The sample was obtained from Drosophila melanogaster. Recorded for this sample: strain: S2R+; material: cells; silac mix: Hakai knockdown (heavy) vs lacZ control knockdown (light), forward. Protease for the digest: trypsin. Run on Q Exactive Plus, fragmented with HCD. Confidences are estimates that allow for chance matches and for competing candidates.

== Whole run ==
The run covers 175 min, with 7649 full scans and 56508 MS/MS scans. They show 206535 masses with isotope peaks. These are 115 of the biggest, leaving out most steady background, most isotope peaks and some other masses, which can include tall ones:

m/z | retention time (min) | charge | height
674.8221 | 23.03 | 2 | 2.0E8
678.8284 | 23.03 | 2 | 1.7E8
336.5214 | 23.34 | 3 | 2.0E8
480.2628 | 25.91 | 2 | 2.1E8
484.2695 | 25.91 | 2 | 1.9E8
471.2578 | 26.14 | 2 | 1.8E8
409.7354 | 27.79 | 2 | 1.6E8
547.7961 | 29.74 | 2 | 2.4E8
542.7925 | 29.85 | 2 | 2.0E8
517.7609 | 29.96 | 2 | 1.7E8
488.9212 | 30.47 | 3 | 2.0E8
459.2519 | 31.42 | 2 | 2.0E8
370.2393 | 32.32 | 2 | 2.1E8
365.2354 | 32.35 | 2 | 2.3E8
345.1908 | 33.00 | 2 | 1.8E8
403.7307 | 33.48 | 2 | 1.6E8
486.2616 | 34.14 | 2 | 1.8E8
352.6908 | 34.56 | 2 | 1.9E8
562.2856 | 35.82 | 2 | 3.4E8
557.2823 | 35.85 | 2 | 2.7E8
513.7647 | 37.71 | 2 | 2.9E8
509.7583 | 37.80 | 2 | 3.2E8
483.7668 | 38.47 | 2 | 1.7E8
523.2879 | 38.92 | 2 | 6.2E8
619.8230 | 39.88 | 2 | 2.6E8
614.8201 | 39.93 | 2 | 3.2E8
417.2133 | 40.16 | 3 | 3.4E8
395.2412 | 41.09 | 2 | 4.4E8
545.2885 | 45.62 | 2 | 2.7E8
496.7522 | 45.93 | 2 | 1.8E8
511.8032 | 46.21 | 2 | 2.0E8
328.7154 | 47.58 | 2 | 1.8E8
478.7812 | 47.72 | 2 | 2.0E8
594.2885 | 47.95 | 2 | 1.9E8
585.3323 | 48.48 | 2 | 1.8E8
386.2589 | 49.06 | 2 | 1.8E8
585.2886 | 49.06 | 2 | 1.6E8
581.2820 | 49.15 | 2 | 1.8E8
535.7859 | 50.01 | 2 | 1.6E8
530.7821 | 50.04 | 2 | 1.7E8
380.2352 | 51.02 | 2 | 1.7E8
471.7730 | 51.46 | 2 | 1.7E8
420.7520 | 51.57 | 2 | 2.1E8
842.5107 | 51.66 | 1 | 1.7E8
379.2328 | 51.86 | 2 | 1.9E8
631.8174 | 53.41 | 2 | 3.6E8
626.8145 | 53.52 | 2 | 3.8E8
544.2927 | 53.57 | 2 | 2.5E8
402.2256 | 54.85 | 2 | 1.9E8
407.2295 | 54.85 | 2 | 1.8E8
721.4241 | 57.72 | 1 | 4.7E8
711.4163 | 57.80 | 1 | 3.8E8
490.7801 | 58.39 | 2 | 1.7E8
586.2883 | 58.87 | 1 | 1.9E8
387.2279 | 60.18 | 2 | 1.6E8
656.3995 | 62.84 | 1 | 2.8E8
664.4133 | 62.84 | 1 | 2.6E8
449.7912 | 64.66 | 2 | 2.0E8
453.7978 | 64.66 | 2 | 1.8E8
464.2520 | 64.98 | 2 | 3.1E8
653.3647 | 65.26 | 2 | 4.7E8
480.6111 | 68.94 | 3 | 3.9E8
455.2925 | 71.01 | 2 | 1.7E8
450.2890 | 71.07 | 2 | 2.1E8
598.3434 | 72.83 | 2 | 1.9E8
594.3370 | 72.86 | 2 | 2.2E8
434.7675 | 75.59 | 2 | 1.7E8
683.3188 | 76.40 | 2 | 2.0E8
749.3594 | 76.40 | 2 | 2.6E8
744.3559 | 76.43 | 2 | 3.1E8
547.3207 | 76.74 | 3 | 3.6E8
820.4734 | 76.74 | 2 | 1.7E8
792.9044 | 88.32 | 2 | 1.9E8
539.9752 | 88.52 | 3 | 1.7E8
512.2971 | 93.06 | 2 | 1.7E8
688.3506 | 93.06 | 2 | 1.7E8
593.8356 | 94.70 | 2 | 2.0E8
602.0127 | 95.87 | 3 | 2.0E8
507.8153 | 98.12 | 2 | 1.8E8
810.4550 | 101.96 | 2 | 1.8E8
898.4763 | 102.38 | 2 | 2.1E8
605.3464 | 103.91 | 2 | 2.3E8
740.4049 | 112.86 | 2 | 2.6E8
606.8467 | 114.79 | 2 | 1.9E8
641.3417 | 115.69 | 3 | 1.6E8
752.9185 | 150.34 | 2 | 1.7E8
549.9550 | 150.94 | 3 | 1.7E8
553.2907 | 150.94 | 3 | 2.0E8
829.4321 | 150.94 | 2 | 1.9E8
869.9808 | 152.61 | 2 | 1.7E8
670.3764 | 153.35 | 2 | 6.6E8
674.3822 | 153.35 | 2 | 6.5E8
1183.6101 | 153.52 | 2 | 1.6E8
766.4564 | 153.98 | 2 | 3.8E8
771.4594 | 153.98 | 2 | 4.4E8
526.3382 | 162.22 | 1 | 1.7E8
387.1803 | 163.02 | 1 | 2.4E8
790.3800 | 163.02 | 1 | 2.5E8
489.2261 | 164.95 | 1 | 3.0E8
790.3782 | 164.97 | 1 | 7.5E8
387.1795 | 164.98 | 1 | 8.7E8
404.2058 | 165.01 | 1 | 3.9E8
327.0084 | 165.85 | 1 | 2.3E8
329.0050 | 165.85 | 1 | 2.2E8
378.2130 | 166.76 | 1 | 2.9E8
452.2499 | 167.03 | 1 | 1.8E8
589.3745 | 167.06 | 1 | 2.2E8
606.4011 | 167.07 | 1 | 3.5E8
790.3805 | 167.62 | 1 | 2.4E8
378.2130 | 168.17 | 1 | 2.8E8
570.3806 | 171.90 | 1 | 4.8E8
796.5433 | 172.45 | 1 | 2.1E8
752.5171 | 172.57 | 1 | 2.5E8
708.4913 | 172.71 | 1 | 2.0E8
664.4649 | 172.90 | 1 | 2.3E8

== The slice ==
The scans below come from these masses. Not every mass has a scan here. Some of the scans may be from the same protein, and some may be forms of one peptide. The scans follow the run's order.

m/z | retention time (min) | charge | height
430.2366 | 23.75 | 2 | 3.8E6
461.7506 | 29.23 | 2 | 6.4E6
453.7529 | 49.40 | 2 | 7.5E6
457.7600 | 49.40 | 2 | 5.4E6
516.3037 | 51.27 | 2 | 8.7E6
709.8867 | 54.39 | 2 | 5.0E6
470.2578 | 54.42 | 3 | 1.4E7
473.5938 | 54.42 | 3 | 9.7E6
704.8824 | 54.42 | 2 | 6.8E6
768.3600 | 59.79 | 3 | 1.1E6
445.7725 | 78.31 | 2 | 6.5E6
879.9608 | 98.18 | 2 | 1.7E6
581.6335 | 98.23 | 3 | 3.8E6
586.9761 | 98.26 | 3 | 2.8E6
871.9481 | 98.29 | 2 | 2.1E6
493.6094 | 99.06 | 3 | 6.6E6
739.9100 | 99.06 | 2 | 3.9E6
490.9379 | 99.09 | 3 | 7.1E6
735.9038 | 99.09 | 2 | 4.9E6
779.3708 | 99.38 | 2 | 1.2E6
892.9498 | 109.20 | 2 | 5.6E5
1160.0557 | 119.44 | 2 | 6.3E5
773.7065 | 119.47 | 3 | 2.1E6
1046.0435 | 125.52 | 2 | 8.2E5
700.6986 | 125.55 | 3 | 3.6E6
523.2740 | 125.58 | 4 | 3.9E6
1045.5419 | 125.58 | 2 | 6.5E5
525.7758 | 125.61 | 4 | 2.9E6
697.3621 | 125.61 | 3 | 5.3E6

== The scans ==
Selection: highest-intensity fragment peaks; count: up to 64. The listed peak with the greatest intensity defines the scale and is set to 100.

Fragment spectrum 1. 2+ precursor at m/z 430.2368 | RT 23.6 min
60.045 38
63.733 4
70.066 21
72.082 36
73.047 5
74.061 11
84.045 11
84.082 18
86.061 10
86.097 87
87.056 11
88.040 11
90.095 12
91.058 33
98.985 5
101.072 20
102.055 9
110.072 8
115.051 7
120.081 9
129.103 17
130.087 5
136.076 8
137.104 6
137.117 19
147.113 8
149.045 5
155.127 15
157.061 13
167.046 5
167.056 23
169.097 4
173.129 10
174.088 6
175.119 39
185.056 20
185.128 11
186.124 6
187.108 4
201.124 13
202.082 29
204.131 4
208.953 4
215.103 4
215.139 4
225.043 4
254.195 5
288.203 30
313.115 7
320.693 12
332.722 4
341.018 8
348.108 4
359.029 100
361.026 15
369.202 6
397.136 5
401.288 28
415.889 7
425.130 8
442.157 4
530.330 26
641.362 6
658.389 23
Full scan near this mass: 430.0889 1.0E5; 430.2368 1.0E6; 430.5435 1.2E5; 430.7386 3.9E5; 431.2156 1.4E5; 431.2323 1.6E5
Fragment assignments:
- y1, 175.12
- y2, 288.20
- y3, 401.29
- y4, 530.33
- y5, 658.39
- b2, 202.08
- y5-NH3, 641.36
- y5-H2O^2+, 320.69
- b2-NH3, 185.06
- b3-NH3, 313.12
- b4-NH3, 442.16
- a1, 60.05
- a2, 174.09
- immonium E-H2O, 84.05
- immonium L/I, 86.10
- immonium N, 87.06
- immonium Q, 101.07
- immonium E, 102.06
Candidate: SNQEIIR 99%

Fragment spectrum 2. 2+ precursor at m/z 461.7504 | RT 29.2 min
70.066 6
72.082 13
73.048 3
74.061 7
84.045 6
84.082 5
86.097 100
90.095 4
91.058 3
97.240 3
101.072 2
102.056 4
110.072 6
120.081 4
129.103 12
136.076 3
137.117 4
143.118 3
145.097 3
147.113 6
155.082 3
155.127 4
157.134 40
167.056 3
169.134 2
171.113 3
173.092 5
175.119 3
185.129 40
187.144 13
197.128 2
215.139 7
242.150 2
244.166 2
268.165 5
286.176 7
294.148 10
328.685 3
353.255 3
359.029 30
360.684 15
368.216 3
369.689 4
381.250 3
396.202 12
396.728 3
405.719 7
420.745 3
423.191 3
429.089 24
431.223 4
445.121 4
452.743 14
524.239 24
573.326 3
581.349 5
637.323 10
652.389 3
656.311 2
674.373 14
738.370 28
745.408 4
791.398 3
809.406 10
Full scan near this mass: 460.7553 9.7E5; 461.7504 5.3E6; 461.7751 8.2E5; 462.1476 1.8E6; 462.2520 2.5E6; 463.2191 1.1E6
Fragment assignments:
- y1, 147.11
- y2, 294.15
- y3, 423.19
- y4, 524.24
- y5, 637.32
- y6, 738.37
- y6^2+, 369.69
- y7, 809.41
- b2, 185.13
- b3, 286.18
- y1-H2O, 129.10
- y5-CH4SO, 573.33
- y6-CH4SO, 674.37
- y6-H2O^2+, 360.68
- y7-CH4SO, 745.41
- y7-H2O, 791.40
- y7-H2O^2+, 396.20
- b3-H2O, 268.17
- b4-H2O, 381.25
- a2, 157.13
- precursor-H2O^2+, 452.74
- int(AT-CO), 145.10
- int(AT-H2O), 155.08
- int(AT), 173.09
- int(TI-CO), 187.14
- int(TI-H2O), 197.13
- int(TI), 215.14
- immonium T, 74.06
- immonium E-H2O, 84.05
- immonium K-NH3, 84.08
- immonium L/I, 86.10
- immonium E, 102.06
Candidate: LATITEM(ox)K 99%

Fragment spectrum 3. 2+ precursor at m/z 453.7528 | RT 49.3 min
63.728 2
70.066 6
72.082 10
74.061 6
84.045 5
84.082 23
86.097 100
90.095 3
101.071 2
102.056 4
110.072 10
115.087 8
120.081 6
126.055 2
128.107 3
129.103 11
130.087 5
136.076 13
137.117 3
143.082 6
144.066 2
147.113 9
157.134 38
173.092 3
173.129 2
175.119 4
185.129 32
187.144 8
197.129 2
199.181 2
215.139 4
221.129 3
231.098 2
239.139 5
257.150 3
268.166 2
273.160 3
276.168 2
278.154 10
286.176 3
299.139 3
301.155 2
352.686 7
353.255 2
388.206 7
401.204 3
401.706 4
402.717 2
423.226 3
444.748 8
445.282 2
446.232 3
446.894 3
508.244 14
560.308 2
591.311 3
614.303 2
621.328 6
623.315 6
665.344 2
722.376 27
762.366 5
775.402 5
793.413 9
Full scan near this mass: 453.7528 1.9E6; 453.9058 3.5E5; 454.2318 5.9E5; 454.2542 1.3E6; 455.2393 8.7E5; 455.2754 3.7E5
Relative to scan 2, the neutral mass is about 16.00 Da lighter. The peaks in common include that scan's b2, b3 and y1. Moved by the same mass: scan 2's y2 to 278.15, y4 to 508.24, y5 to 621.33, y6 to 722.38, y7 to 793.41.
Fragment assignments:
- y1, 147.11
- y2, 278.15
- y4, 508.24
- y5, 621.33
- y6, 722.38
- y7, 793.41
- b2, 185.13
- b3, 286.18
- y1-H2O, 129.10
- y1-NH3, 130.09
- y6-H2O^2+, 352.69
- y7-H2O, 775.40
- y7-H2O^2+, 388.21
- b3-H2O, 268.17
- a2, 157.13
- precursor-H2O^2+, 444.75
- int(AT), 173.09
- int(TI-CO), 187.14
- int(TI-H2O), 197.13
- int(TI), 215.14
- int(TE), 231.10
- immonium T, 74.06
- immonium E-H2O, 84.05
- immonium K-NH3, 84.08
- immonium L/I, 86.10
- immonium E, 102.06
Candidate: LATITEMK 99%

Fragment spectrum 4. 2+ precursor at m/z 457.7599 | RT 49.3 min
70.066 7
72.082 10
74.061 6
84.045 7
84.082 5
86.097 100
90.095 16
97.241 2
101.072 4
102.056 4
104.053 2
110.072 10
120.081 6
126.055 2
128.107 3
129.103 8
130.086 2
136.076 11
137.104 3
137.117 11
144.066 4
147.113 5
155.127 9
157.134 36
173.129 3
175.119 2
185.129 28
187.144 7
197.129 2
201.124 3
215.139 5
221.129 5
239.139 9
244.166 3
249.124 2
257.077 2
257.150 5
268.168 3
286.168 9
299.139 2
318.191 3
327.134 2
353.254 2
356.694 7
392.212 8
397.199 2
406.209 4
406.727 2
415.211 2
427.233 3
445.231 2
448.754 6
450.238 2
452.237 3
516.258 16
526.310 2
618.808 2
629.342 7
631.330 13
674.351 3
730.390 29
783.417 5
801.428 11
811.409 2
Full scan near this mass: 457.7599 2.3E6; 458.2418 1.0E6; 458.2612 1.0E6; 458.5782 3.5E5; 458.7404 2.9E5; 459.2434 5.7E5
Relative to scan 3, the neutral mass is about 8.01 Da heavier. Shared peaks include that scan's b2. Moved by the same mass: scan 3's y1 to 155.13, y2 to 286.17, y4 to 516.26, y6 to 730.39, y7 to 801.43.
Fragment assignments:
- y1, 155.13
- y2, 286.17
- y3, 415.21
- y4, 516.26
- y6, 730.39
- y7, 801.43
- b2, 185.13
- y1-H2O, 137.12
- y3-H2O, 397.20
- y6-H2O^2+, 356.69
- y7-H2O, 783.42
- y7-H2O^2+, 392.21
- b3-H2O, 268.17
- a2, 157.13
- precursor-H2O^2+, 448.75
- int(TI-CO), 187.14
- int(TI-H2O), 197.13
- int(TI), 215.14
- int(TITE), 445.23
- immonium T, 74.06
- immonium E-H2O, 84.05
- immonium L/I, 86.10
- immonium E, 102.06
- immonium M, 104.05
Candidate: LATITEMK(+8) 99%

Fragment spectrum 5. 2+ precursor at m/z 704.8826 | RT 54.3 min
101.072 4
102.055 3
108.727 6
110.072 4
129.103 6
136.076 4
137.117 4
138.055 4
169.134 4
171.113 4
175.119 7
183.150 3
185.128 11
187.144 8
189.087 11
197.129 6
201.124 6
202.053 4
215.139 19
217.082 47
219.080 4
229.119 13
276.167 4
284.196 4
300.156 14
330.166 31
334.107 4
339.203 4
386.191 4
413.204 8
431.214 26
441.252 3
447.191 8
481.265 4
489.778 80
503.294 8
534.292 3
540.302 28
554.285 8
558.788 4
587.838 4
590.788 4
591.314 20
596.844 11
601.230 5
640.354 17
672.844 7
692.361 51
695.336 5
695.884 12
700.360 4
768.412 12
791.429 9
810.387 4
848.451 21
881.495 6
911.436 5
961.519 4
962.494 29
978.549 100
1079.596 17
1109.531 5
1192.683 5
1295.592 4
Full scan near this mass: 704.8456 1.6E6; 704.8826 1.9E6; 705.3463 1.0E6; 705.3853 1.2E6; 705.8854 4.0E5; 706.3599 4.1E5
Fragment assignments:
- y1, 175.12
- y2, 276.17
- y4, 503.29
- y5, 640.35
- y6, 768.41
- y7, 881.50
- y7^2+, 441.25
- y8, 978.55
- y8^2+, 489.78
- y9, 1079.60
- y9^2+, 540.30
- y10, 1192.68
- y10^2+, 596.84
- b2, 217.08
- b3, 330.17
- b4, 431.21
- y8-NH3, 961.52
- y8-NH3^2+, 481.27
- y10-H2O^2+, 587.84
- b4-H2O, 413.20
- b10-NH3^2+, 558.79
- a2, 189.09
- int(LT-CO), 187.14
- int(LT-H2O), 197.13
- int(LT), 215.14
- int(PLQ), 339.20
- immonium Q, 101.07
- immonium E, 102.06
- immonium H, 110.07
Candidate: SELTPLQHNITR 99%

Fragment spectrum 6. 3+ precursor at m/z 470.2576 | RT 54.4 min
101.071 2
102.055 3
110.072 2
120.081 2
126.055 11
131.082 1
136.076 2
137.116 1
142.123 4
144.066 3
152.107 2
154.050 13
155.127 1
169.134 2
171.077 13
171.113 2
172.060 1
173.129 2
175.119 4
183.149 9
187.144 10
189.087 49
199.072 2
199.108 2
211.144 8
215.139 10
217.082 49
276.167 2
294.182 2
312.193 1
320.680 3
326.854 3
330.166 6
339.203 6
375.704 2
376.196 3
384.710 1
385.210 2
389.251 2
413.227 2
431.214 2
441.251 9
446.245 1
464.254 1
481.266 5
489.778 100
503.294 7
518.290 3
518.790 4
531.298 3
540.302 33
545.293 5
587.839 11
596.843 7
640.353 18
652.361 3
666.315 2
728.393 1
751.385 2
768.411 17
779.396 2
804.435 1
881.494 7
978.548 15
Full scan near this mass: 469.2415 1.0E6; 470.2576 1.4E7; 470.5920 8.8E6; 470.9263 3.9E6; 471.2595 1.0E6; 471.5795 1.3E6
Same neutral mass as scan 5, at another charge and at about the same time. Recurring here: that scan's y5, y6, y7, y7^2+, y8, y8^2+, y9^2+ and y10^2+.
Fragment assignments:
- y1, 175.12
- y2, 276.17
- y3, 389.25
- y4, 503.29
- y5, 640.35
- y5^2+, 320.68
- y6, 768.41
- y6^2+, 384.71
- y7, 881.49
- y7^2+, 441.25
- y8, 978.55
- y8^2+, 489.78
- y9^2+, 540.30
- y10^2+, 596.84
- b2, 217.08
- b3, 330.17
- b4, 431.21
- y6-H2O^2+, 375.70
- y6-NH3^2+, 376.20
- y8-NH3^2+, 481.27
- y9-H2O^2+, 531.30
- y10-H2O^2+, 587.84
- y11-H2O^2+, 652.36
- b2-H2O, 199.07
- a2, 189.09
- precursor-H2O^3+, 464.25
- int(TP-CO), 171.11
- int(PL-CO), 183.15
- int(LT-CO), 187.14
- int(TP), 199.11
- int(PL), 211.14
- int(LT), 215.14
- int(LTP-H2O), 294.18
- int(LTP), 312.19
- int(PLQ), 339.20
- immonium Q, 101.07
- immonium E, 102.06
- immonium H, 110.07
Candidate: SELTPLQHNITR 99%

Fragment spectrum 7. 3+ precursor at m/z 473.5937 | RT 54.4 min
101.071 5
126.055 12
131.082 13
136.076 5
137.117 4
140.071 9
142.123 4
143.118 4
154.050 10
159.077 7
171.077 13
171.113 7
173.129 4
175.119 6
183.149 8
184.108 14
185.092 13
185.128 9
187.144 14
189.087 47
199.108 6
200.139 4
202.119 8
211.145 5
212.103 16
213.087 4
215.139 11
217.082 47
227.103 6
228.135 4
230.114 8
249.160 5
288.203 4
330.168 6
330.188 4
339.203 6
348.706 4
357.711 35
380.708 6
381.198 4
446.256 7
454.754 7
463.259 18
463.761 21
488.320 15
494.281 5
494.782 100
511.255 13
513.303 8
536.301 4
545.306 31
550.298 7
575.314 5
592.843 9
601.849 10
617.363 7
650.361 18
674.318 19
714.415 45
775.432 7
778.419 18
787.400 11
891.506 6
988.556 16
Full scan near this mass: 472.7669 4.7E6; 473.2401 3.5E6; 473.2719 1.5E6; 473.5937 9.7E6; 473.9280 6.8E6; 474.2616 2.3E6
Relative to scan 6, this peptide measures about 10.01 Da heavier. Recurring here: that scan's b2 and b3. Shifted by that mass: that scan's y1 to 185.13, y4 to 513.30, y5 to 650.36, y6 to 778.42, y7 to 891.51.
Fragment assignments:
- y1, 185.13
- y4, 513.30
- y5, 650.36
- y6, 778.42
- y7, 891.51
- y7^2+, 446.26
- y8, 988.56
- y8^2+, 494.78
- y9^2+, 545.31
- y10^2+, 601.85
- b2, 217.08
- b3, 330.17
- y6-H2O^2+, 380.71
- y6-NH3^2+, 381.20
- y9-H2O^2+, 536.30
- y10-H2O^2+, 592.84
- a2, 189.09
- int(TP-CO), 171.11
- int(PL-CO), 183.15
- int(LT-CO), 187.14
- int(TP), 199.11
- int(NI-CO), 200.14
- int(PL), 211.15
- int(LT), 215.14
- int(NI), 228.14
- int(PLQ), 339.20
- immonium Q, 101.07
Candidate: SELTPLQHNITR(+10) 99%

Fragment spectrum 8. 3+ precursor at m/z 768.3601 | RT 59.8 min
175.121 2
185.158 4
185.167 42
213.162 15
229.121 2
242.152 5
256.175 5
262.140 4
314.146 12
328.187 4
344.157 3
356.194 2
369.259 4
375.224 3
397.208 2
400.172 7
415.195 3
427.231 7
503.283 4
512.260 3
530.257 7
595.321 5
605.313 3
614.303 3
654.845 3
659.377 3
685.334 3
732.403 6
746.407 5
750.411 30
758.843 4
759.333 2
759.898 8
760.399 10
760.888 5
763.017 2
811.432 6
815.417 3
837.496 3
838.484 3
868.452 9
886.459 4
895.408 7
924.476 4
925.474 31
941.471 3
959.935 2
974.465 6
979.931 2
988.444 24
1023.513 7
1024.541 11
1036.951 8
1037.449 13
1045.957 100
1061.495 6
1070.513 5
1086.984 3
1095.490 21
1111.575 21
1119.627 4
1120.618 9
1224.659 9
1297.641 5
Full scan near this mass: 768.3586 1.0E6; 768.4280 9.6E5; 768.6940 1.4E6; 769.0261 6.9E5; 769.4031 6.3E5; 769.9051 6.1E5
Fragment assignments:
- y2, 262.14
- y3, 375.22
- y4, 503.28
- y6, 659.38
- y7, 746.41
- y8, 974.47
- y9, 1061.50
- y15^2+, 895.41
- y16^2+, 959.94
- y17^2+, 988.44
- y18^2+, 1045.96
- y19^2+, 1095.49
- b2, 213.16
- b3, 328.19
- y17-NH3^2+, 979.93
- y18-H2O^2+, 1036.95
- y18-NH3^2+, 1037.45
- y19-NH3^2+, 1086.98
- a2, 185.17
- int(LD), 229.12
- int(QL), 242.15
Candidate: IVDGENNRENTSC(nem)SGVQLDK 99%

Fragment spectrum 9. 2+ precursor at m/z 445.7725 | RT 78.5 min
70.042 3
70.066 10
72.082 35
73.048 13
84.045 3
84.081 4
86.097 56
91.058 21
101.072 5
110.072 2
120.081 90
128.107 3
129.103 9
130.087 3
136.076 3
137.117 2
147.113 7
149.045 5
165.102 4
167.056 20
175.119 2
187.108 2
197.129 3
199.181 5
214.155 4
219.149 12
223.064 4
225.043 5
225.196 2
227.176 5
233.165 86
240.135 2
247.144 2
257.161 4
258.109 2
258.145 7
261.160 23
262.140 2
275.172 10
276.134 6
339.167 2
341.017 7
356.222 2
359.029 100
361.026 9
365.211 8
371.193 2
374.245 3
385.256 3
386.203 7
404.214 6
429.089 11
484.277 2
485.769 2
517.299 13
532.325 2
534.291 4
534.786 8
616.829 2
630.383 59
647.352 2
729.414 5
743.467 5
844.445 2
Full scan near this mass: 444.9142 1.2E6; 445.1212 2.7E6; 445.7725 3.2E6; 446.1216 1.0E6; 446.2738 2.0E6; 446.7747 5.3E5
Fragment assignments:
- y1, 147.11
- y2, 275.17
- y3, 404.21
- y4, 517.30
- y5, 630.38
- y6, 743.47
- b2, 261.16
- b3, 374.25
- y1-H2O, 129.10
- y1-NH3, 130.09
- y2-H2O, 257.16
- y2-NH3, 258.15
- y3-H2O, 386.20
- a2, 233.17
- int(IL-CO), 199.18
- int(IL), 227.18
- int(EQ), 258.11
- int(LEQ), 371.19
- int(LLEQ), 484.28
- immonium E-H2O, 84.05
- immonium K-NH3, 84.08
- immonium L/I, 86.10
- immonium Q, 101.07
- immonium F, 120.08
Candidate: FILLEQK 99%

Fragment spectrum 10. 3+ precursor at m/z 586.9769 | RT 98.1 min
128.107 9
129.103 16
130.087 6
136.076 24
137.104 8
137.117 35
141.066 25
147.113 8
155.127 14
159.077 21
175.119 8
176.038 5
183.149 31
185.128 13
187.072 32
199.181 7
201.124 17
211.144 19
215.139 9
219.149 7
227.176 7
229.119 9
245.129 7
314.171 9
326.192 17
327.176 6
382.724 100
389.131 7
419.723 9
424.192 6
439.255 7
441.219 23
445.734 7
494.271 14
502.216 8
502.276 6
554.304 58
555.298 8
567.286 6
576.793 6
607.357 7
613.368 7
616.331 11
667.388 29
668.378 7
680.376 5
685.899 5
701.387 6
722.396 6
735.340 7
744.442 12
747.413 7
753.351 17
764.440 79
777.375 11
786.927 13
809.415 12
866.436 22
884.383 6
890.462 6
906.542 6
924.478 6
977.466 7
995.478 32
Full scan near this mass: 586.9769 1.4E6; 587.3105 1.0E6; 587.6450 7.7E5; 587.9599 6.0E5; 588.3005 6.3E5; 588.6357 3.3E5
Fragment assignments:
- y1, 155.13
- y3, 326.19
- y4, 441.22
- y5, 554.30
- y6, 667.39
- y7, 764.44
- y7^2+, 382.72
- y12^2+, 685.90
- y14^2+, 786.93
- b2, 187.07
- b4, 389.13
- b5, 502.22
- b7, 753.35
- b8, 866.44
- b9, 995.48
- y1-H2O, 137.12
- y4-NH3, 424.19
- y7-NH3, 747.41
- b7-H2O, 735.34
- b9-H2O, 977.47
- a2, 159.08
- int(PL-CO), 183.15
- int(LI-CO), 199.18
- int(DL-CO), 201.12
- int(PL), 211.14
- int(LI), 227.18
- int(DL), 229.12
- int(PLID), 439.26
- int(K(+8)DLE), 494.27
Candidate: ADSDLK(+8)DLEPLIDNGK(+8) 99%

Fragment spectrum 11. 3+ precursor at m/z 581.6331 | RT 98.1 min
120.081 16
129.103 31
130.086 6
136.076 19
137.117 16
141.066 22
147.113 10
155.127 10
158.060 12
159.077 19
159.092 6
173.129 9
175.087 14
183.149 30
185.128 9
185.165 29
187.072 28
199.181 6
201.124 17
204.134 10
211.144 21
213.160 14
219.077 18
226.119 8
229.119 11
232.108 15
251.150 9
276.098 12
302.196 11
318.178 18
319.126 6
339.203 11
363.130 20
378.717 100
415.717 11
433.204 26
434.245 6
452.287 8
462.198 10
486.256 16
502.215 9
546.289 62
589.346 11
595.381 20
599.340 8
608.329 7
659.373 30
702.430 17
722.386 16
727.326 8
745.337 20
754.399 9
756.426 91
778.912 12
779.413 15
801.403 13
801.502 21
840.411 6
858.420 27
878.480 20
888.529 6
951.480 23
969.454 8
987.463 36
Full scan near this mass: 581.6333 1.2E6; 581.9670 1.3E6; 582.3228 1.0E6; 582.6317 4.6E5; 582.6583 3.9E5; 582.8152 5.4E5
Against scan 10, this peptide measures about 16.03 Da lighter. Recurring here: scan 10's b2 and b5. Moved by the same mass, divided by the ion's charge: scan 10's y14^2+ to 778.91.
Fragment assignments:
- y1, 147.11
- y2, 204.13
- y3, 318.18
- y4, 433.20
- y5, 546.29
- y6, 659.37
- y7, 756.43
- y7^2+, 378.72
- y14^2+, 778.91
- b2, 187.07
- b5, 502.22
- b7, 745.34
- b8, 858.42
- b9, 987.46
- y1-H2O, 129.10
- y1-NH3, 130.09
- b7-H2O, 727.33
- b8-H2O, 840.41
- b9-H2O, 969.45
- a2, 159.08
- int(PL-CO), 183.15
- int(DL-CO), 201.12
- int(PL), 211.14
- int(DL), 229.12
- int(KDLE), 486.26
- y14^2+ 13C, 779.41
Candidate: ADSDLKDLEPLIDNGK 99%

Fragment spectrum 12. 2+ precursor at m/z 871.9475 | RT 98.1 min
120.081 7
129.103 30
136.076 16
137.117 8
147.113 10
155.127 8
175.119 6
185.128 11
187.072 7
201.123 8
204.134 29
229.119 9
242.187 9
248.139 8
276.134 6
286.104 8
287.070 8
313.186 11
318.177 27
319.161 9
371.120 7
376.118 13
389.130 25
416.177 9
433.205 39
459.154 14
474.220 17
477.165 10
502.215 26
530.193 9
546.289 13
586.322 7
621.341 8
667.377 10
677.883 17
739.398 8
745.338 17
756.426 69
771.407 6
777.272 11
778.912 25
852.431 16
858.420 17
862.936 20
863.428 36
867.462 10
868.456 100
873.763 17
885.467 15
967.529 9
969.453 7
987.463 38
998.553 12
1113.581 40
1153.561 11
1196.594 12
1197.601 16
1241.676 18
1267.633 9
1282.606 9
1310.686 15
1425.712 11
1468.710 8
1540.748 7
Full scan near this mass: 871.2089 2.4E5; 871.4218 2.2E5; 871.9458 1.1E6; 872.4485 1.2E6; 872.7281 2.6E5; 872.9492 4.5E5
The same neutral mass as scan 11, at another charge and at about the same time. The peaks in common include scan 11's b9, y1, y2, y3, y4, y5, y7 and y14^2+.
Fragment assignments:
- y1, 147.11
- y2, 204.13
- y3, 318.18
- y4, 433.21
- y5, 546.29
- y7, 756.43
- y8, 885.47
- y9, 998.55
- y10, 1113.58
- y11, 1241.68
- y11^2+, 621.34
- y12^2+, 677.88
- y14^2+, 778.91
- b2, 187.07
- b4, 389.13
- b5, 502.22
- b7, 745.34
- b8, 858.42
- b9, 987.46
- b11, 1197.60
- b12, 1310.69
- b13, 1425.71
- y1-H2O, 129.10
- y4-NH3, 416.18
- y7-NH3, 739.40
- y8-H2O, 867.46
- b4-H2O, 371.12
- b9-H2O, 969.45
- a5, 474.22
- precursor-H2O^2+, 862.94
- precursor-NH3^2+, 863.43
- int(DL-CO), 201.12
- int(DL), 229.12
- int(LK), 242.19
Candidate: ADSDLKDLEPLIDNGK 99%

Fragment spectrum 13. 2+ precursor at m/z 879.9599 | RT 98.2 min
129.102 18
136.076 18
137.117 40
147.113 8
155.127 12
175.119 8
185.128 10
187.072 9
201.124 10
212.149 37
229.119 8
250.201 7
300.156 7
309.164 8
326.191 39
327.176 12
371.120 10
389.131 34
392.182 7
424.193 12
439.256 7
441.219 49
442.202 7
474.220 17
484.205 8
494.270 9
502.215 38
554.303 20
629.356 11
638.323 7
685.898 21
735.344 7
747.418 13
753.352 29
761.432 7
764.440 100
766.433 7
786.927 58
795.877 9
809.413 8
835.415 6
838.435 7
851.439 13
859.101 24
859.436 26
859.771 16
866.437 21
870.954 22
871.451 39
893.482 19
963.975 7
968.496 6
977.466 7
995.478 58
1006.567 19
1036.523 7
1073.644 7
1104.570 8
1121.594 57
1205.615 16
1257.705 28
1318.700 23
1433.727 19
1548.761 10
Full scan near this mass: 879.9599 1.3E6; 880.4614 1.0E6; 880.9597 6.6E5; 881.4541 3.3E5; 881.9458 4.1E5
Same neutral mass as scan 10, in a different charge state and at about the same time. Shared peaks include scan 10's b9, y1, y3, y4, y5, y7, y12^2+ and y14^2+.
Fragment assignments:
- y1, 155.13
- y2, 212.15
- y3, 326.19
- y4, 441.22
- y5, 554.30
- y7, 764.44
- y8, 893.48
- y9, 1006.57
- y10, 1121.59
- y11, 1257.71
- y11^2+, 629.36
- y12^2+, 685.90
- y14^2+, 786.93
- b2, 187.07
- b4, 389.13
- b5, 502.22
- b6, 638.32
- b7, 753.35
- b8, 866.44
- b9, 995.48
- b11, 1205.62
- b12, 1318.70
- b13, 1433.73
- y1-H2O, 137.12
- y3-NH3, 309.16
- y4-NH3, 424.19
- y7-NH3, 747.42
- y10-NH3, 1104.57
- b4-H2O, 371.12
- b5-H2O, 484.21
- b7-H2O, 735.34
- b9-H2O, 977.47
- a5, 474.22
- a8, 838.44
- precursor-H2O^2+, 870.95
- precursor-NH3^2+, 871.45
- int(DL-CO), 201.12
- int(DL), 229.12
- int(LK(+8)), 250.20
- int(PLID), 439.26
- int(K(+8)DLE), 494.27
Candidate: ADSDLK(+8)DLEPLIDNGK(+8) 99%

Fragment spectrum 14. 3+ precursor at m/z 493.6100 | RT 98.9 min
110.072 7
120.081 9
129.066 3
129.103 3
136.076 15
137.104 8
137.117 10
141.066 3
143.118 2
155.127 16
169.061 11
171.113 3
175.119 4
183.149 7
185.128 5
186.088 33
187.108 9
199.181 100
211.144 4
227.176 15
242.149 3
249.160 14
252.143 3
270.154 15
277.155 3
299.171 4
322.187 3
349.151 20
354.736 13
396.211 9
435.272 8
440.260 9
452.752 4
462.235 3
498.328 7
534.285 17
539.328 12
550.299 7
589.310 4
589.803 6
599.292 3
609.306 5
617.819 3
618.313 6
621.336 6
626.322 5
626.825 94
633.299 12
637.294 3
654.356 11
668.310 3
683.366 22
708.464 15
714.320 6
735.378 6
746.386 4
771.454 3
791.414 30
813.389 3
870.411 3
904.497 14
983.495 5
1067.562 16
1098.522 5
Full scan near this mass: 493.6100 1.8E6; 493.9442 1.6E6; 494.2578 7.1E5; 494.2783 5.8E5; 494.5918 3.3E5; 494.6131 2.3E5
Fragment assignments:
- y1, 155.13
- y2, 270.15
- y4, 440.26
- y5, 539.33
- y6, 654.36
- y7, 791.41
- y7^2+, 396.21
- y8, 904.50
- y8^2+, 452.75
- y9, 1067.56
- y9^2+, 534.29
- y11^2+, 626.83
- y12^2+, 683.37
- b2, 227.18
- y1-H2O, 137.12
- y2-H2O, 252.14
- y10-H2O^2+, 589.31
- y10-NH3^2+, 589.80
- y11-H2O^2+, 617.82
- y11-NH3^2+, 618.31
- b8-NH3^2+, 462.24
- a2, 199.18
- int(IG-CO), 143.12
- int(IG), 171.11
- int(GQ), 186.09
- int(YL-CO), 249.16
- int(YL), 277.16
- int(IGQ), 299.17
- int(GQY), 349.15
- immonium H, 110.07
- immonium Y, 136.08
Candidate: LIGQYLHDVGLDK(+8) 99%

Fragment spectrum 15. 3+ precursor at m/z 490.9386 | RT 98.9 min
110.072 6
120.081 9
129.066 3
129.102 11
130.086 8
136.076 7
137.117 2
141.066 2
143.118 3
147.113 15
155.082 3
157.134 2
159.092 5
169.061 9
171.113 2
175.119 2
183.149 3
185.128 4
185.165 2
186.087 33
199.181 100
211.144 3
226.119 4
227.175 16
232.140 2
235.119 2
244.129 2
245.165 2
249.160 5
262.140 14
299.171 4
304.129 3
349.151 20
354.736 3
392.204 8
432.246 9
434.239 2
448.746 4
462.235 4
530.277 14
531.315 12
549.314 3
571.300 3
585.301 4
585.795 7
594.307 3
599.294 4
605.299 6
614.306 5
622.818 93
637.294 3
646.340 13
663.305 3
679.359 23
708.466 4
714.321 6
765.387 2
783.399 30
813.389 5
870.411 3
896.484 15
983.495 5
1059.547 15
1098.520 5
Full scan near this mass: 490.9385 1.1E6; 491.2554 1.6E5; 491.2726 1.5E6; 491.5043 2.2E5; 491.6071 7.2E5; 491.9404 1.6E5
Compared with scan 14, the neutral mass is about 8.01 Da lighter. The peaks in common include scan 14's b2. Moved by the same mass: that scan's y1 to 147.11, y2 to 262.14, y4 to 432.25, y5 to 531.32, y6 to 646.34.
Fragment assignments:
- y1, 147.11
- y2, 262.14
- y4, 432.25
- y5, 531.32
- y6, 646.34
- y7, 783.40
- y7^2+, 392.20
- y8, 896.48
- y8^2+, 448.75
- y9, 1059.55
- y9^2+, 530.28
- y10^2+, 594.31
- y11^2+, 622.82
- y12^2+, 679.36
- b2, 227.18
- y1-H2O, 129.10
- y1-NH3, 130.09
- y2-H2O, 244.13
- y7-H2O, 765.39
- y10-H2O^2+, 585.30
- y10-NH3^2+, 585.80
- y11-NH3^2+, 614.31
- b8-NH3^2+, 462.24
- a2, 199.18
- int(IG-CO), 143.12
- int(IG), 171.11
- int(GQ), 186.09
- int(IGQ), 299.17
- int(GQY), 349.15
- immonium H, 110.07
- immonium Y, 136.08
Candidate: LIGQYLHDVGLDK 99%

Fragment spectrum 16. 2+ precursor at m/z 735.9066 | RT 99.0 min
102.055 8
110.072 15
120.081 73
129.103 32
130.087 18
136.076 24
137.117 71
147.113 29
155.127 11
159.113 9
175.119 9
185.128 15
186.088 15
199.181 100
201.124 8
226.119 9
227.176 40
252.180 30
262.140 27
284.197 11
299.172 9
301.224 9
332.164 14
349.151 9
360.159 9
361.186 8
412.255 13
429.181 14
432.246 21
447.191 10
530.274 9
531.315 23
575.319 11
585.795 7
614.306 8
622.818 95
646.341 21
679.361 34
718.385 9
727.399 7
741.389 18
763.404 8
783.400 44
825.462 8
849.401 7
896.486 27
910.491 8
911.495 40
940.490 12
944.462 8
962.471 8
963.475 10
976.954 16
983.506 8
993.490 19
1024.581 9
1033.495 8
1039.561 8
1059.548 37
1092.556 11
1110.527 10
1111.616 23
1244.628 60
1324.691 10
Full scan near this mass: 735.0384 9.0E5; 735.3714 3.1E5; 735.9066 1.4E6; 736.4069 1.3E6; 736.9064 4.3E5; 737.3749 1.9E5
Same neutral mass as scan 15, in a different charge state and at about the same time. Shared peaks include scan 15's y5, y6, y7, y8, y9, y9^2+, y11^2+ and y12^2+.
Fragment assignments:
- y1, 147.11
- y2, 262.14
- y4, 432.25
- y5, 531.32
- y6, 646.34
- y7, 783.40
- y8, 896.49
- y9, 1059.55
- y9^2+, 530.27
- y11, 1244.63
- y11^2+, 622.82
- y12^2+, 679.36
- b2, 227.18
- b3, 284.20
- b4, 412.26
- b5, 575.32
- b7, 825.46
- b8, 940.49
- b9, 1039.56
- b12, 1324.69
- y1-H2O, 129.10
- y1-NH3, 130.09
- y10-NH3^2+, 585.80
- y11-NH3^2+, 614.31
- a2, 199.18
- int(GQ), 186.09
- int(IGQ), 299.17
- int(GQY), 349.15
- immonium H, 110.07
- immonium Y, 136.08
Candidate: LIGQYLHDVGLDK 99%

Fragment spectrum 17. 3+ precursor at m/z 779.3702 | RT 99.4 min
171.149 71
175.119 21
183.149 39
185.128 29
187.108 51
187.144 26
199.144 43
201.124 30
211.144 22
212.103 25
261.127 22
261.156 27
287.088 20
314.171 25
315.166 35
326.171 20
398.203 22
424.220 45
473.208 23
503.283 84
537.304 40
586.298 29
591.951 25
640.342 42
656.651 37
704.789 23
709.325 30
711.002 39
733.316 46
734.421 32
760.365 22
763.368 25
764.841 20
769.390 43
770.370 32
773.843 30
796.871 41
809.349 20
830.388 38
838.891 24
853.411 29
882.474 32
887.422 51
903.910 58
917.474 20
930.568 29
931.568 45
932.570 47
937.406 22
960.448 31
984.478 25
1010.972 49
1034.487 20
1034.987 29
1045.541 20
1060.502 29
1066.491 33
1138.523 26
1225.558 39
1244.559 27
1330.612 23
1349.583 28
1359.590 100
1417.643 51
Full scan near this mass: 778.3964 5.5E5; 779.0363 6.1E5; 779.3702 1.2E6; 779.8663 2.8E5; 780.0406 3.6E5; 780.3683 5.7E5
Fragment assignments:
- y5, 503.28
- y6, 640.34
- y7, 769.39
- y8, 882.47
- y9, 1045.54
- y11, 1330.61
- y12, 1417.64
- y12^2+, 709.33
- y13^2+, 773.84
- y14^2+, 830.39
- y15^2+, 903.91
- y16^2+, 960.45
- y17^2+, 1010.97
- b2, 187.11
- b3, 315.17
- y13-H2O^2+, 764.84
- y18-NH3^2+, 1066.49
- b4-H2O, 398.20
Candidate: SVQTLM(ox)LESGC(nem)YLEHPSATK as its M+1 isotope 99%

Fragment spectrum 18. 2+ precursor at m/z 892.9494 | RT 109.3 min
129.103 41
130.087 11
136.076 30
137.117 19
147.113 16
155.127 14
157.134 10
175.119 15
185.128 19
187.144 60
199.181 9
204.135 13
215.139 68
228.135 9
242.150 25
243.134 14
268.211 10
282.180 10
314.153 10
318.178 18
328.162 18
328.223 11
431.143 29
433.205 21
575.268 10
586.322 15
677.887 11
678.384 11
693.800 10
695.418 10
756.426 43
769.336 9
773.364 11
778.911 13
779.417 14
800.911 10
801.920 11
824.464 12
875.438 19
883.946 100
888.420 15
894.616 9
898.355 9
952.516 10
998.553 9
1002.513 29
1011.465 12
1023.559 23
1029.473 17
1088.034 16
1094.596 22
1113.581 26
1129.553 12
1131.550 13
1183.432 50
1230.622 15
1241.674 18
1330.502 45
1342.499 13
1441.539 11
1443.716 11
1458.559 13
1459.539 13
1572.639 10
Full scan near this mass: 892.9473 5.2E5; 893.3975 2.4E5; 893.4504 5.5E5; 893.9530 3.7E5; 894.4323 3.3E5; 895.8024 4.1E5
Compared with scan 12, the neutral mass is about 42.00 Da heavier. Recurring here: that scan's y3, y4, y7, y9, y10, y11, y12^2+ and y14^2+. Shifted by that mass: scan 12's b4 to 431.14, b9 to 1029.47.
Fragment assignments:
- y1, 147.11
- y2, 204.14
- y3, 318.18
- y4, 433.21
- y7, 756.43
- y9, 998.55
- y10, 1113.58
- y11, 1241.67
- y12^2+, 677.89
- y14^2+, 778.91
- b4, 431.14
- b9, 1029.47
- y1-H2O, 129.10
- y1-NH3, 130.09
- b7-H2O, 769.34
- b9-H2O, 1011.47
- precursor-H2O^2+, 883.95
- y12^2+ 13C, 678.38
- y14^2+ 13C, 779.42
Candidate: (ac)-ADSDLKDLEPLIDNGK 85%

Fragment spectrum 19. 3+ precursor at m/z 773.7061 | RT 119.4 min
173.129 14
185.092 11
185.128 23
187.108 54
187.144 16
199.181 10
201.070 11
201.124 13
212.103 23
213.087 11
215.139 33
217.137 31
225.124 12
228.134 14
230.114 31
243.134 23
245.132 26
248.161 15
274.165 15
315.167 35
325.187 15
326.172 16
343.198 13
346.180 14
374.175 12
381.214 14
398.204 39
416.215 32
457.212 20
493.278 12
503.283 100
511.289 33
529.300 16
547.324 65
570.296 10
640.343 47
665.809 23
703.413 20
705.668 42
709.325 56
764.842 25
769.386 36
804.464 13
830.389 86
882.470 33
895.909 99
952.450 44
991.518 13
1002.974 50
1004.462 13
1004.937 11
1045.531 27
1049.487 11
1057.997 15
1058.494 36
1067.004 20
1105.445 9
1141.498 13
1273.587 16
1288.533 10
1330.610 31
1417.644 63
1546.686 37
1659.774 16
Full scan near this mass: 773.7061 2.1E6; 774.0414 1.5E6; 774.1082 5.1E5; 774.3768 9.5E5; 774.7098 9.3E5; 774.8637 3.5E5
Fragment assignments:
- y2, 248.16
- y5, 503.28
- y6, 640.34
- y7, 769.39
- y8, 882.47
- y9, 1045.53
- y10, 1273.59
- y11, 1330.61
- y11^2+, 665.81
- y12, 1417.64
- y12^2+, 709.33
- y13, 1546.69
- y14, 1659.77
- y14^2+, 830.39
- y15^2+, 895.91
- y16^2+, 952.45
- y17^2+, 1002.97
- y18^2+, 1067.00
- b2, 187.11
- b3, 315.17
- b4, 416.22
- b5, 529.30
- y13-H2O^2+, 764.84
- y18-H2O^2+, 1058.00
- y18-NH3^2+, 1058.49
- b4-H2O, 398.20
- b5-H2O, 511.29
- int(PS), 185.09
- int(TL-CO), 187.14
- int(QT-H2O), 212.10
- int(TL), 215.14
- int(LM-CO), 217.14
- int(LE-H2O), 225.12
- int(VQ), 228.13
- int(QT), 230.11
- int(LE), 243.13
- int(LM), 245.13
- int(QTL-H2O), 325.19
- int(QTL), 343.20
- int(TLM), 346.18
- int(MLE), 374.18
Candidate: SVQTLMLESGC(nem)YLEHPSATK 99%

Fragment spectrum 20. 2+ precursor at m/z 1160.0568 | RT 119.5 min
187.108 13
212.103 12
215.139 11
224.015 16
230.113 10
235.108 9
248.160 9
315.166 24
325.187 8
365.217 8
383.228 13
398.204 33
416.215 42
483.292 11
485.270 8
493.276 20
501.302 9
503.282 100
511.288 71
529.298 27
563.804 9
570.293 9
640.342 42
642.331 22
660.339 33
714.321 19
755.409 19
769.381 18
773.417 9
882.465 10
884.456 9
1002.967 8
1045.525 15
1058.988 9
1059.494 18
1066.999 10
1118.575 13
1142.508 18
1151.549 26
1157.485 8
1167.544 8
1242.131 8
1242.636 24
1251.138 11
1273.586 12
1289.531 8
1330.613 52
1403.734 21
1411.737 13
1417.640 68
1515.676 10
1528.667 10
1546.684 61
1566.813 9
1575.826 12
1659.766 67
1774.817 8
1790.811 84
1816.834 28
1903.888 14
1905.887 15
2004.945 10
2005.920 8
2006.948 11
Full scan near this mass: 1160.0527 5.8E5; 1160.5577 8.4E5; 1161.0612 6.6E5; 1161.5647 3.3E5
The same neutral mass as scan 19, at another charge and at about the same time. Shared peaks include scan 19's y9, y10, y11, y12, y13, y14, y17^2+ and y18^2+.
Fragment assignments:
- y2, 248.16
- y5, 503.28
- y6, 640.34
- y7, 769.38
- y8, 882.47
- y9, 1045.53
- y10, 1273.59
- y11, 1330.61
- y12, 1417.64
- y13, 1546.68
- y14, 1659.77
- y15, 1790.81
- y16, 1903.89
- y17, 2004.95
- y17^2+, 1002.97
- y18^2+, 1067.00
- b2, 187.11
- b3, 315.17
- b4, 416.22
- b5, 529.30
- b6, 660.34
- b7, 773.42
- b15, 1816.83
- y5-H2O, 485.27
- y13-H2O, 1528.67
- b4-H2O, 398.20
- b5-H2O, 511.29
- b6-H2O, 642.33
- b7-H2O, 755.41
- b8-H2O, 884.46
- a5, 501.30
- precursor-NH3^2+, 1151.55
- int(QT-H2O), 212.10
- int(TL), 215.14
- int(QT), 230.11
Candidate: SVQTLMLESGC(nem)YLEHPSATK 99%

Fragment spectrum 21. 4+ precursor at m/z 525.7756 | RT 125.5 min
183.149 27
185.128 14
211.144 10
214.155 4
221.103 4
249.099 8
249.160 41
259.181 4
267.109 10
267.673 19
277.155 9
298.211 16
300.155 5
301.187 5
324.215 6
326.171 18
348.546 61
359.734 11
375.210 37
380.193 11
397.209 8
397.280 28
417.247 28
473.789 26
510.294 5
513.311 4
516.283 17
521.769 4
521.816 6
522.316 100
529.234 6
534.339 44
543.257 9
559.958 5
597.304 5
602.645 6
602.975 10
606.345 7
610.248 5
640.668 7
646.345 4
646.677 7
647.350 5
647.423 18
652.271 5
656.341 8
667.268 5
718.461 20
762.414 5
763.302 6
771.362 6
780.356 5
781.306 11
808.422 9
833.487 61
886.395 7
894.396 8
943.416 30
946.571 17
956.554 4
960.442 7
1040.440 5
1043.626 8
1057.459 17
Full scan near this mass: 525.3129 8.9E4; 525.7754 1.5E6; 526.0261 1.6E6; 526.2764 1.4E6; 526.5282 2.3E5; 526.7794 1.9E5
Fragment assignments:
- y1, 185.13
- y2, 298.21
- y3, 397.28
- y4, 534.34
- y4^2+, 267.67
- y5, 647.42
- y5^2+, 324.22
- y6, 718.46
- y6^2+, 359.73
- y7, 833.49
- y7^2+, 417.25
- y8, 946.57
- y8^2+, 473.79
- y9, 1043.63
- y9^2+, 522.32
- y9^3+, 348.55
- y17^3+, 646.35
- b2, 277.16
- b4, 543.26
- b5, 656.34
- b6, 771.36
- b7, 886.40
- b8, 943.42
- b9, 1057.46
- b9^2+, 529.23
- y9-H2O^2+, 513.31
- b9-NH3, 1040.44
- a2, 249.16
- int(PL-CO), 183.15
- int(PL), 211.14
- int(EH-H2O), 249.10
- int(EH), 267.11
- int(LDA), 300.16
- int(PLD), 326.17
- int(LEH), 380.19
- int(PLDA), 397.21
- int(PLDAL), 510.29
- int(PLDALH), 647.35
- y17^3+ 13C, 646.68
Candidate: YLEHLDDGNPLDALHVLR(+10) 99%

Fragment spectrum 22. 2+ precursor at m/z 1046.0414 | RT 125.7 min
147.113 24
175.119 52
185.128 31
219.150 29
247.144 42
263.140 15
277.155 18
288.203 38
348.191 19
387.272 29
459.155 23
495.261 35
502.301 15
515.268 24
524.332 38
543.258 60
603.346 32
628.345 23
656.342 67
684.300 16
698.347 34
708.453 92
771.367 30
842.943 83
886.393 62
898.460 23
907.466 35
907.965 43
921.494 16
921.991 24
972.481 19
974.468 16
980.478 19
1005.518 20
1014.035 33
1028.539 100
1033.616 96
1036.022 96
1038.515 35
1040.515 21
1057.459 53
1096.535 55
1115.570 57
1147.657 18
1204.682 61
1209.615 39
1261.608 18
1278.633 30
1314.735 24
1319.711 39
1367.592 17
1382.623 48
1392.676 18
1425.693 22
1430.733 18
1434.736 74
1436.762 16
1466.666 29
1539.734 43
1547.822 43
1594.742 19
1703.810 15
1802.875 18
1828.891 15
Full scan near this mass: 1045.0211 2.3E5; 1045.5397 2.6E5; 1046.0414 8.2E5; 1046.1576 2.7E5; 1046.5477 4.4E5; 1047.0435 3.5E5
Fragment assignments:
- y1, 175.12
- y2, 288.20
- y3, 387.27
- y4, 524.33
- y6, 708.45
- y9, 1033.62
- y10, 1147.66
- y11, 1204.68
- y12, 1319.71
- y13, 1434.74
- y14, 1547.82
- y15^2+, 842.94
- y16^2+, 907.47
- b2, 277.16
- b4, 543.26
- b5, 656.34
- b6, 771.37
- b7, 886.39
- b9, 1057.46
- b12, 1382.62
- b15, 1703.81
- b16, 1802.88
- y16-H2O^2+, 898.46
- a5, 628.35
- int(AL), 185.13
- y16^2+ 13C, 907.97
Candidate: YLEHLDDGNPLDALHVLR as its M+1 isotope 99%

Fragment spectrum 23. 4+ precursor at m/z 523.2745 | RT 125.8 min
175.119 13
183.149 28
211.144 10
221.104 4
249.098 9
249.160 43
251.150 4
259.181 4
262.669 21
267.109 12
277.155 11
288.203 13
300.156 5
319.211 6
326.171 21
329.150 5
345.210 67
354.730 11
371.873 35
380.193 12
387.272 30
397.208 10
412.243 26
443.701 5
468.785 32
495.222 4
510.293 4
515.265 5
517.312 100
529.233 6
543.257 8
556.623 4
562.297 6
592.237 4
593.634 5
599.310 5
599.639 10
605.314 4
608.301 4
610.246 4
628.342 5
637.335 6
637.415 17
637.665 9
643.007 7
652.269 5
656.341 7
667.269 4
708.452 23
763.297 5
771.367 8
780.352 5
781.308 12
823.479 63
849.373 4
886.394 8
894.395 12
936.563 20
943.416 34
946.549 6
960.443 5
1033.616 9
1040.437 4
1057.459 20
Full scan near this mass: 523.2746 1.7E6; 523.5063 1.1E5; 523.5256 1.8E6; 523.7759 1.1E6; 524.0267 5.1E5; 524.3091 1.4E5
Compared with scan 21, this peptide measures about 10.00 Da lighter. Recurring here: that scan's b2, b4, b5, b6, b7, b8, b9 and b9^2+. Moved by the same mass, divided by the ion's charge: that scan's y1 to 175.12, y2 to 288.20, y3 to 387.27, y4^2+ to 262.67, y5 to 637.42.
Fragment assignments:
- y1, 175.12
- y2, 288.20
- y3, 387.27
- y4^2+, 262.67
- y5, 637.42
- y5^2+, 319.21
- y6, 708.45
- y6^2+, 354.73
- y7, 823.48
- y7^2+, 412.24
- y8, 936.56
- y8^2+, 468.79
- y9, 1033.62
- y9^2+, 517.31
- y9^3+, 345.21
- y15^3+, 562.30
- y16^3+, 605.31
- y17^3+, 643.01
- b2, 277.16
- b4, 543.26
- b5, 656.34
- b6, 771.37
- b7, 886.39
- b7^2+, 443.70
- b8, 943.42
- b9, 1057.46
- b9^2+, 529.23
- b9-NH3, 1040.44
- a2, 249.16
- a4, 515.27
- a5, 628.34
- int(PL-CO), 183.15
- int(PL), 211.14
- int(EH-H2O), 249.10
- int(HL), 251.15
- int(EH), 267.11
- int(LDA), 300.16
- int(PLD), 326.17
- int(LEH), 380.19
- int(PLDA), 397.21
- int(EHLD), 495.22
- int(PLDAL), 510.29
Candidate: YLEHLDDGNPLDALHVLR 99%

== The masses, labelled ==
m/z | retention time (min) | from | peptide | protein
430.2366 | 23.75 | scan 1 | SNQEIIR | CG7611
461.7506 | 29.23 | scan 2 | LATITEM(ox)K | CG7611
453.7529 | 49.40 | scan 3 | LATITEMK | CG7611
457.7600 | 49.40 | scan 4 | LATITEMK(+8) | CG7611
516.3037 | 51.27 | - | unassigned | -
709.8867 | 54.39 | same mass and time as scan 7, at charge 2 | SELTPLQHNITR(+10) | CG7611
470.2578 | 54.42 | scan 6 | SELTPLQHNITR | CG7611
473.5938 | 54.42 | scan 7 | SELTPLQHNITR(+10) | CG7611
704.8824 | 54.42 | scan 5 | SELTPLQHNITR | CG7611
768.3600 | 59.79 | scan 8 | IVDGENNRENTSC(nem)SGVQLDK | CG7611
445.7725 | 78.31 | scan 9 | FILLEQK | CG7611
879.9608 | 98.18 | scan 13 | ADSDLK(+8)DLEPLIDNGK(+8) | CG7611
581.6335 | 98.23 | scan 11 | ADSDLKDLEPLIDNGK | CG7611
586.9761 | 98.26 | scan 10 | ADSDLK(+8)DLEPLIDNGK(+8) | CG7611
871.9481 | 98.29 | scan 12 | ADSDLKDLEPLIDNGK | CG7611
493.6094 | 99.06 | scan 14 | LIGQYLHDVGLDK(+8) | CG7611
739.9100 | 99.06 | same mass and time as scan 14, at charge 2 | LIGQYLHDVGLDK(+8) | CG7611
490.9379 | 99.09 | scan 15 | LIGQYLHDVGLDK | CG7611
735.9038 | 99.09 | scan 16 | LIGQYLHDVGLDK | CG7611
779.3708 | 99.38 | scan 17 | SVQTLM(ox)LESGC(nem)YLEHPSATK as its M+1 isotope | CG7611
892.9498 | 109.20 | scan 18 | (ac)-ADSDLKDLEPLIDNGK | CG7611
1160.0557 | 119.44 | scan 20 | SVQTLMLESGC(nem)YLEHPSATK | CG7611
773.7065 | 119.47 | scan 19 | SVQTLMLESGC(nem)YLEHPSATK | CG7611
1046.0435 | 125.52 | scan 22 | YLEHLDDGNPLDALHVLR as its M+1 isotope | CG7611
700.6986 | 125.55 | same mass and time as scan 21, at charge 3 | YLEHLDDGNPLDALHVLR(+10) | CG7611
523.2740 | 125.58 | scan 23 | YLEHLDDGNPLDALHVLR | CG7611
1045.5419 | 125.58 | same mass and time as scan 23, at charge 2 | YLEHLDDGNPLDALHVLR | CG7611
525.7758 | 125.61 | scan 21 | YLEHLDDGNPLDALHVLR(+10) | CG7611
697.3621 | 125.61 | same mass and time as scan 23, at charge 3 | YLEHLDDGNPLDALHVLR | CG7611

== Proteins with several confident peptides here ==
- Scans 1, 2, 3, 4, 5, 6, 7, 8, 9, 10, 11, 12, 13, 14, 15, 16, 17, 18, 19, 20, 21, 22 and 23: 9 peptides of WD repeat-containing protein 26 homolog (CG7611, Q7K0L4). These scans cover residues 76-135 and 148-208 of its 630 residues.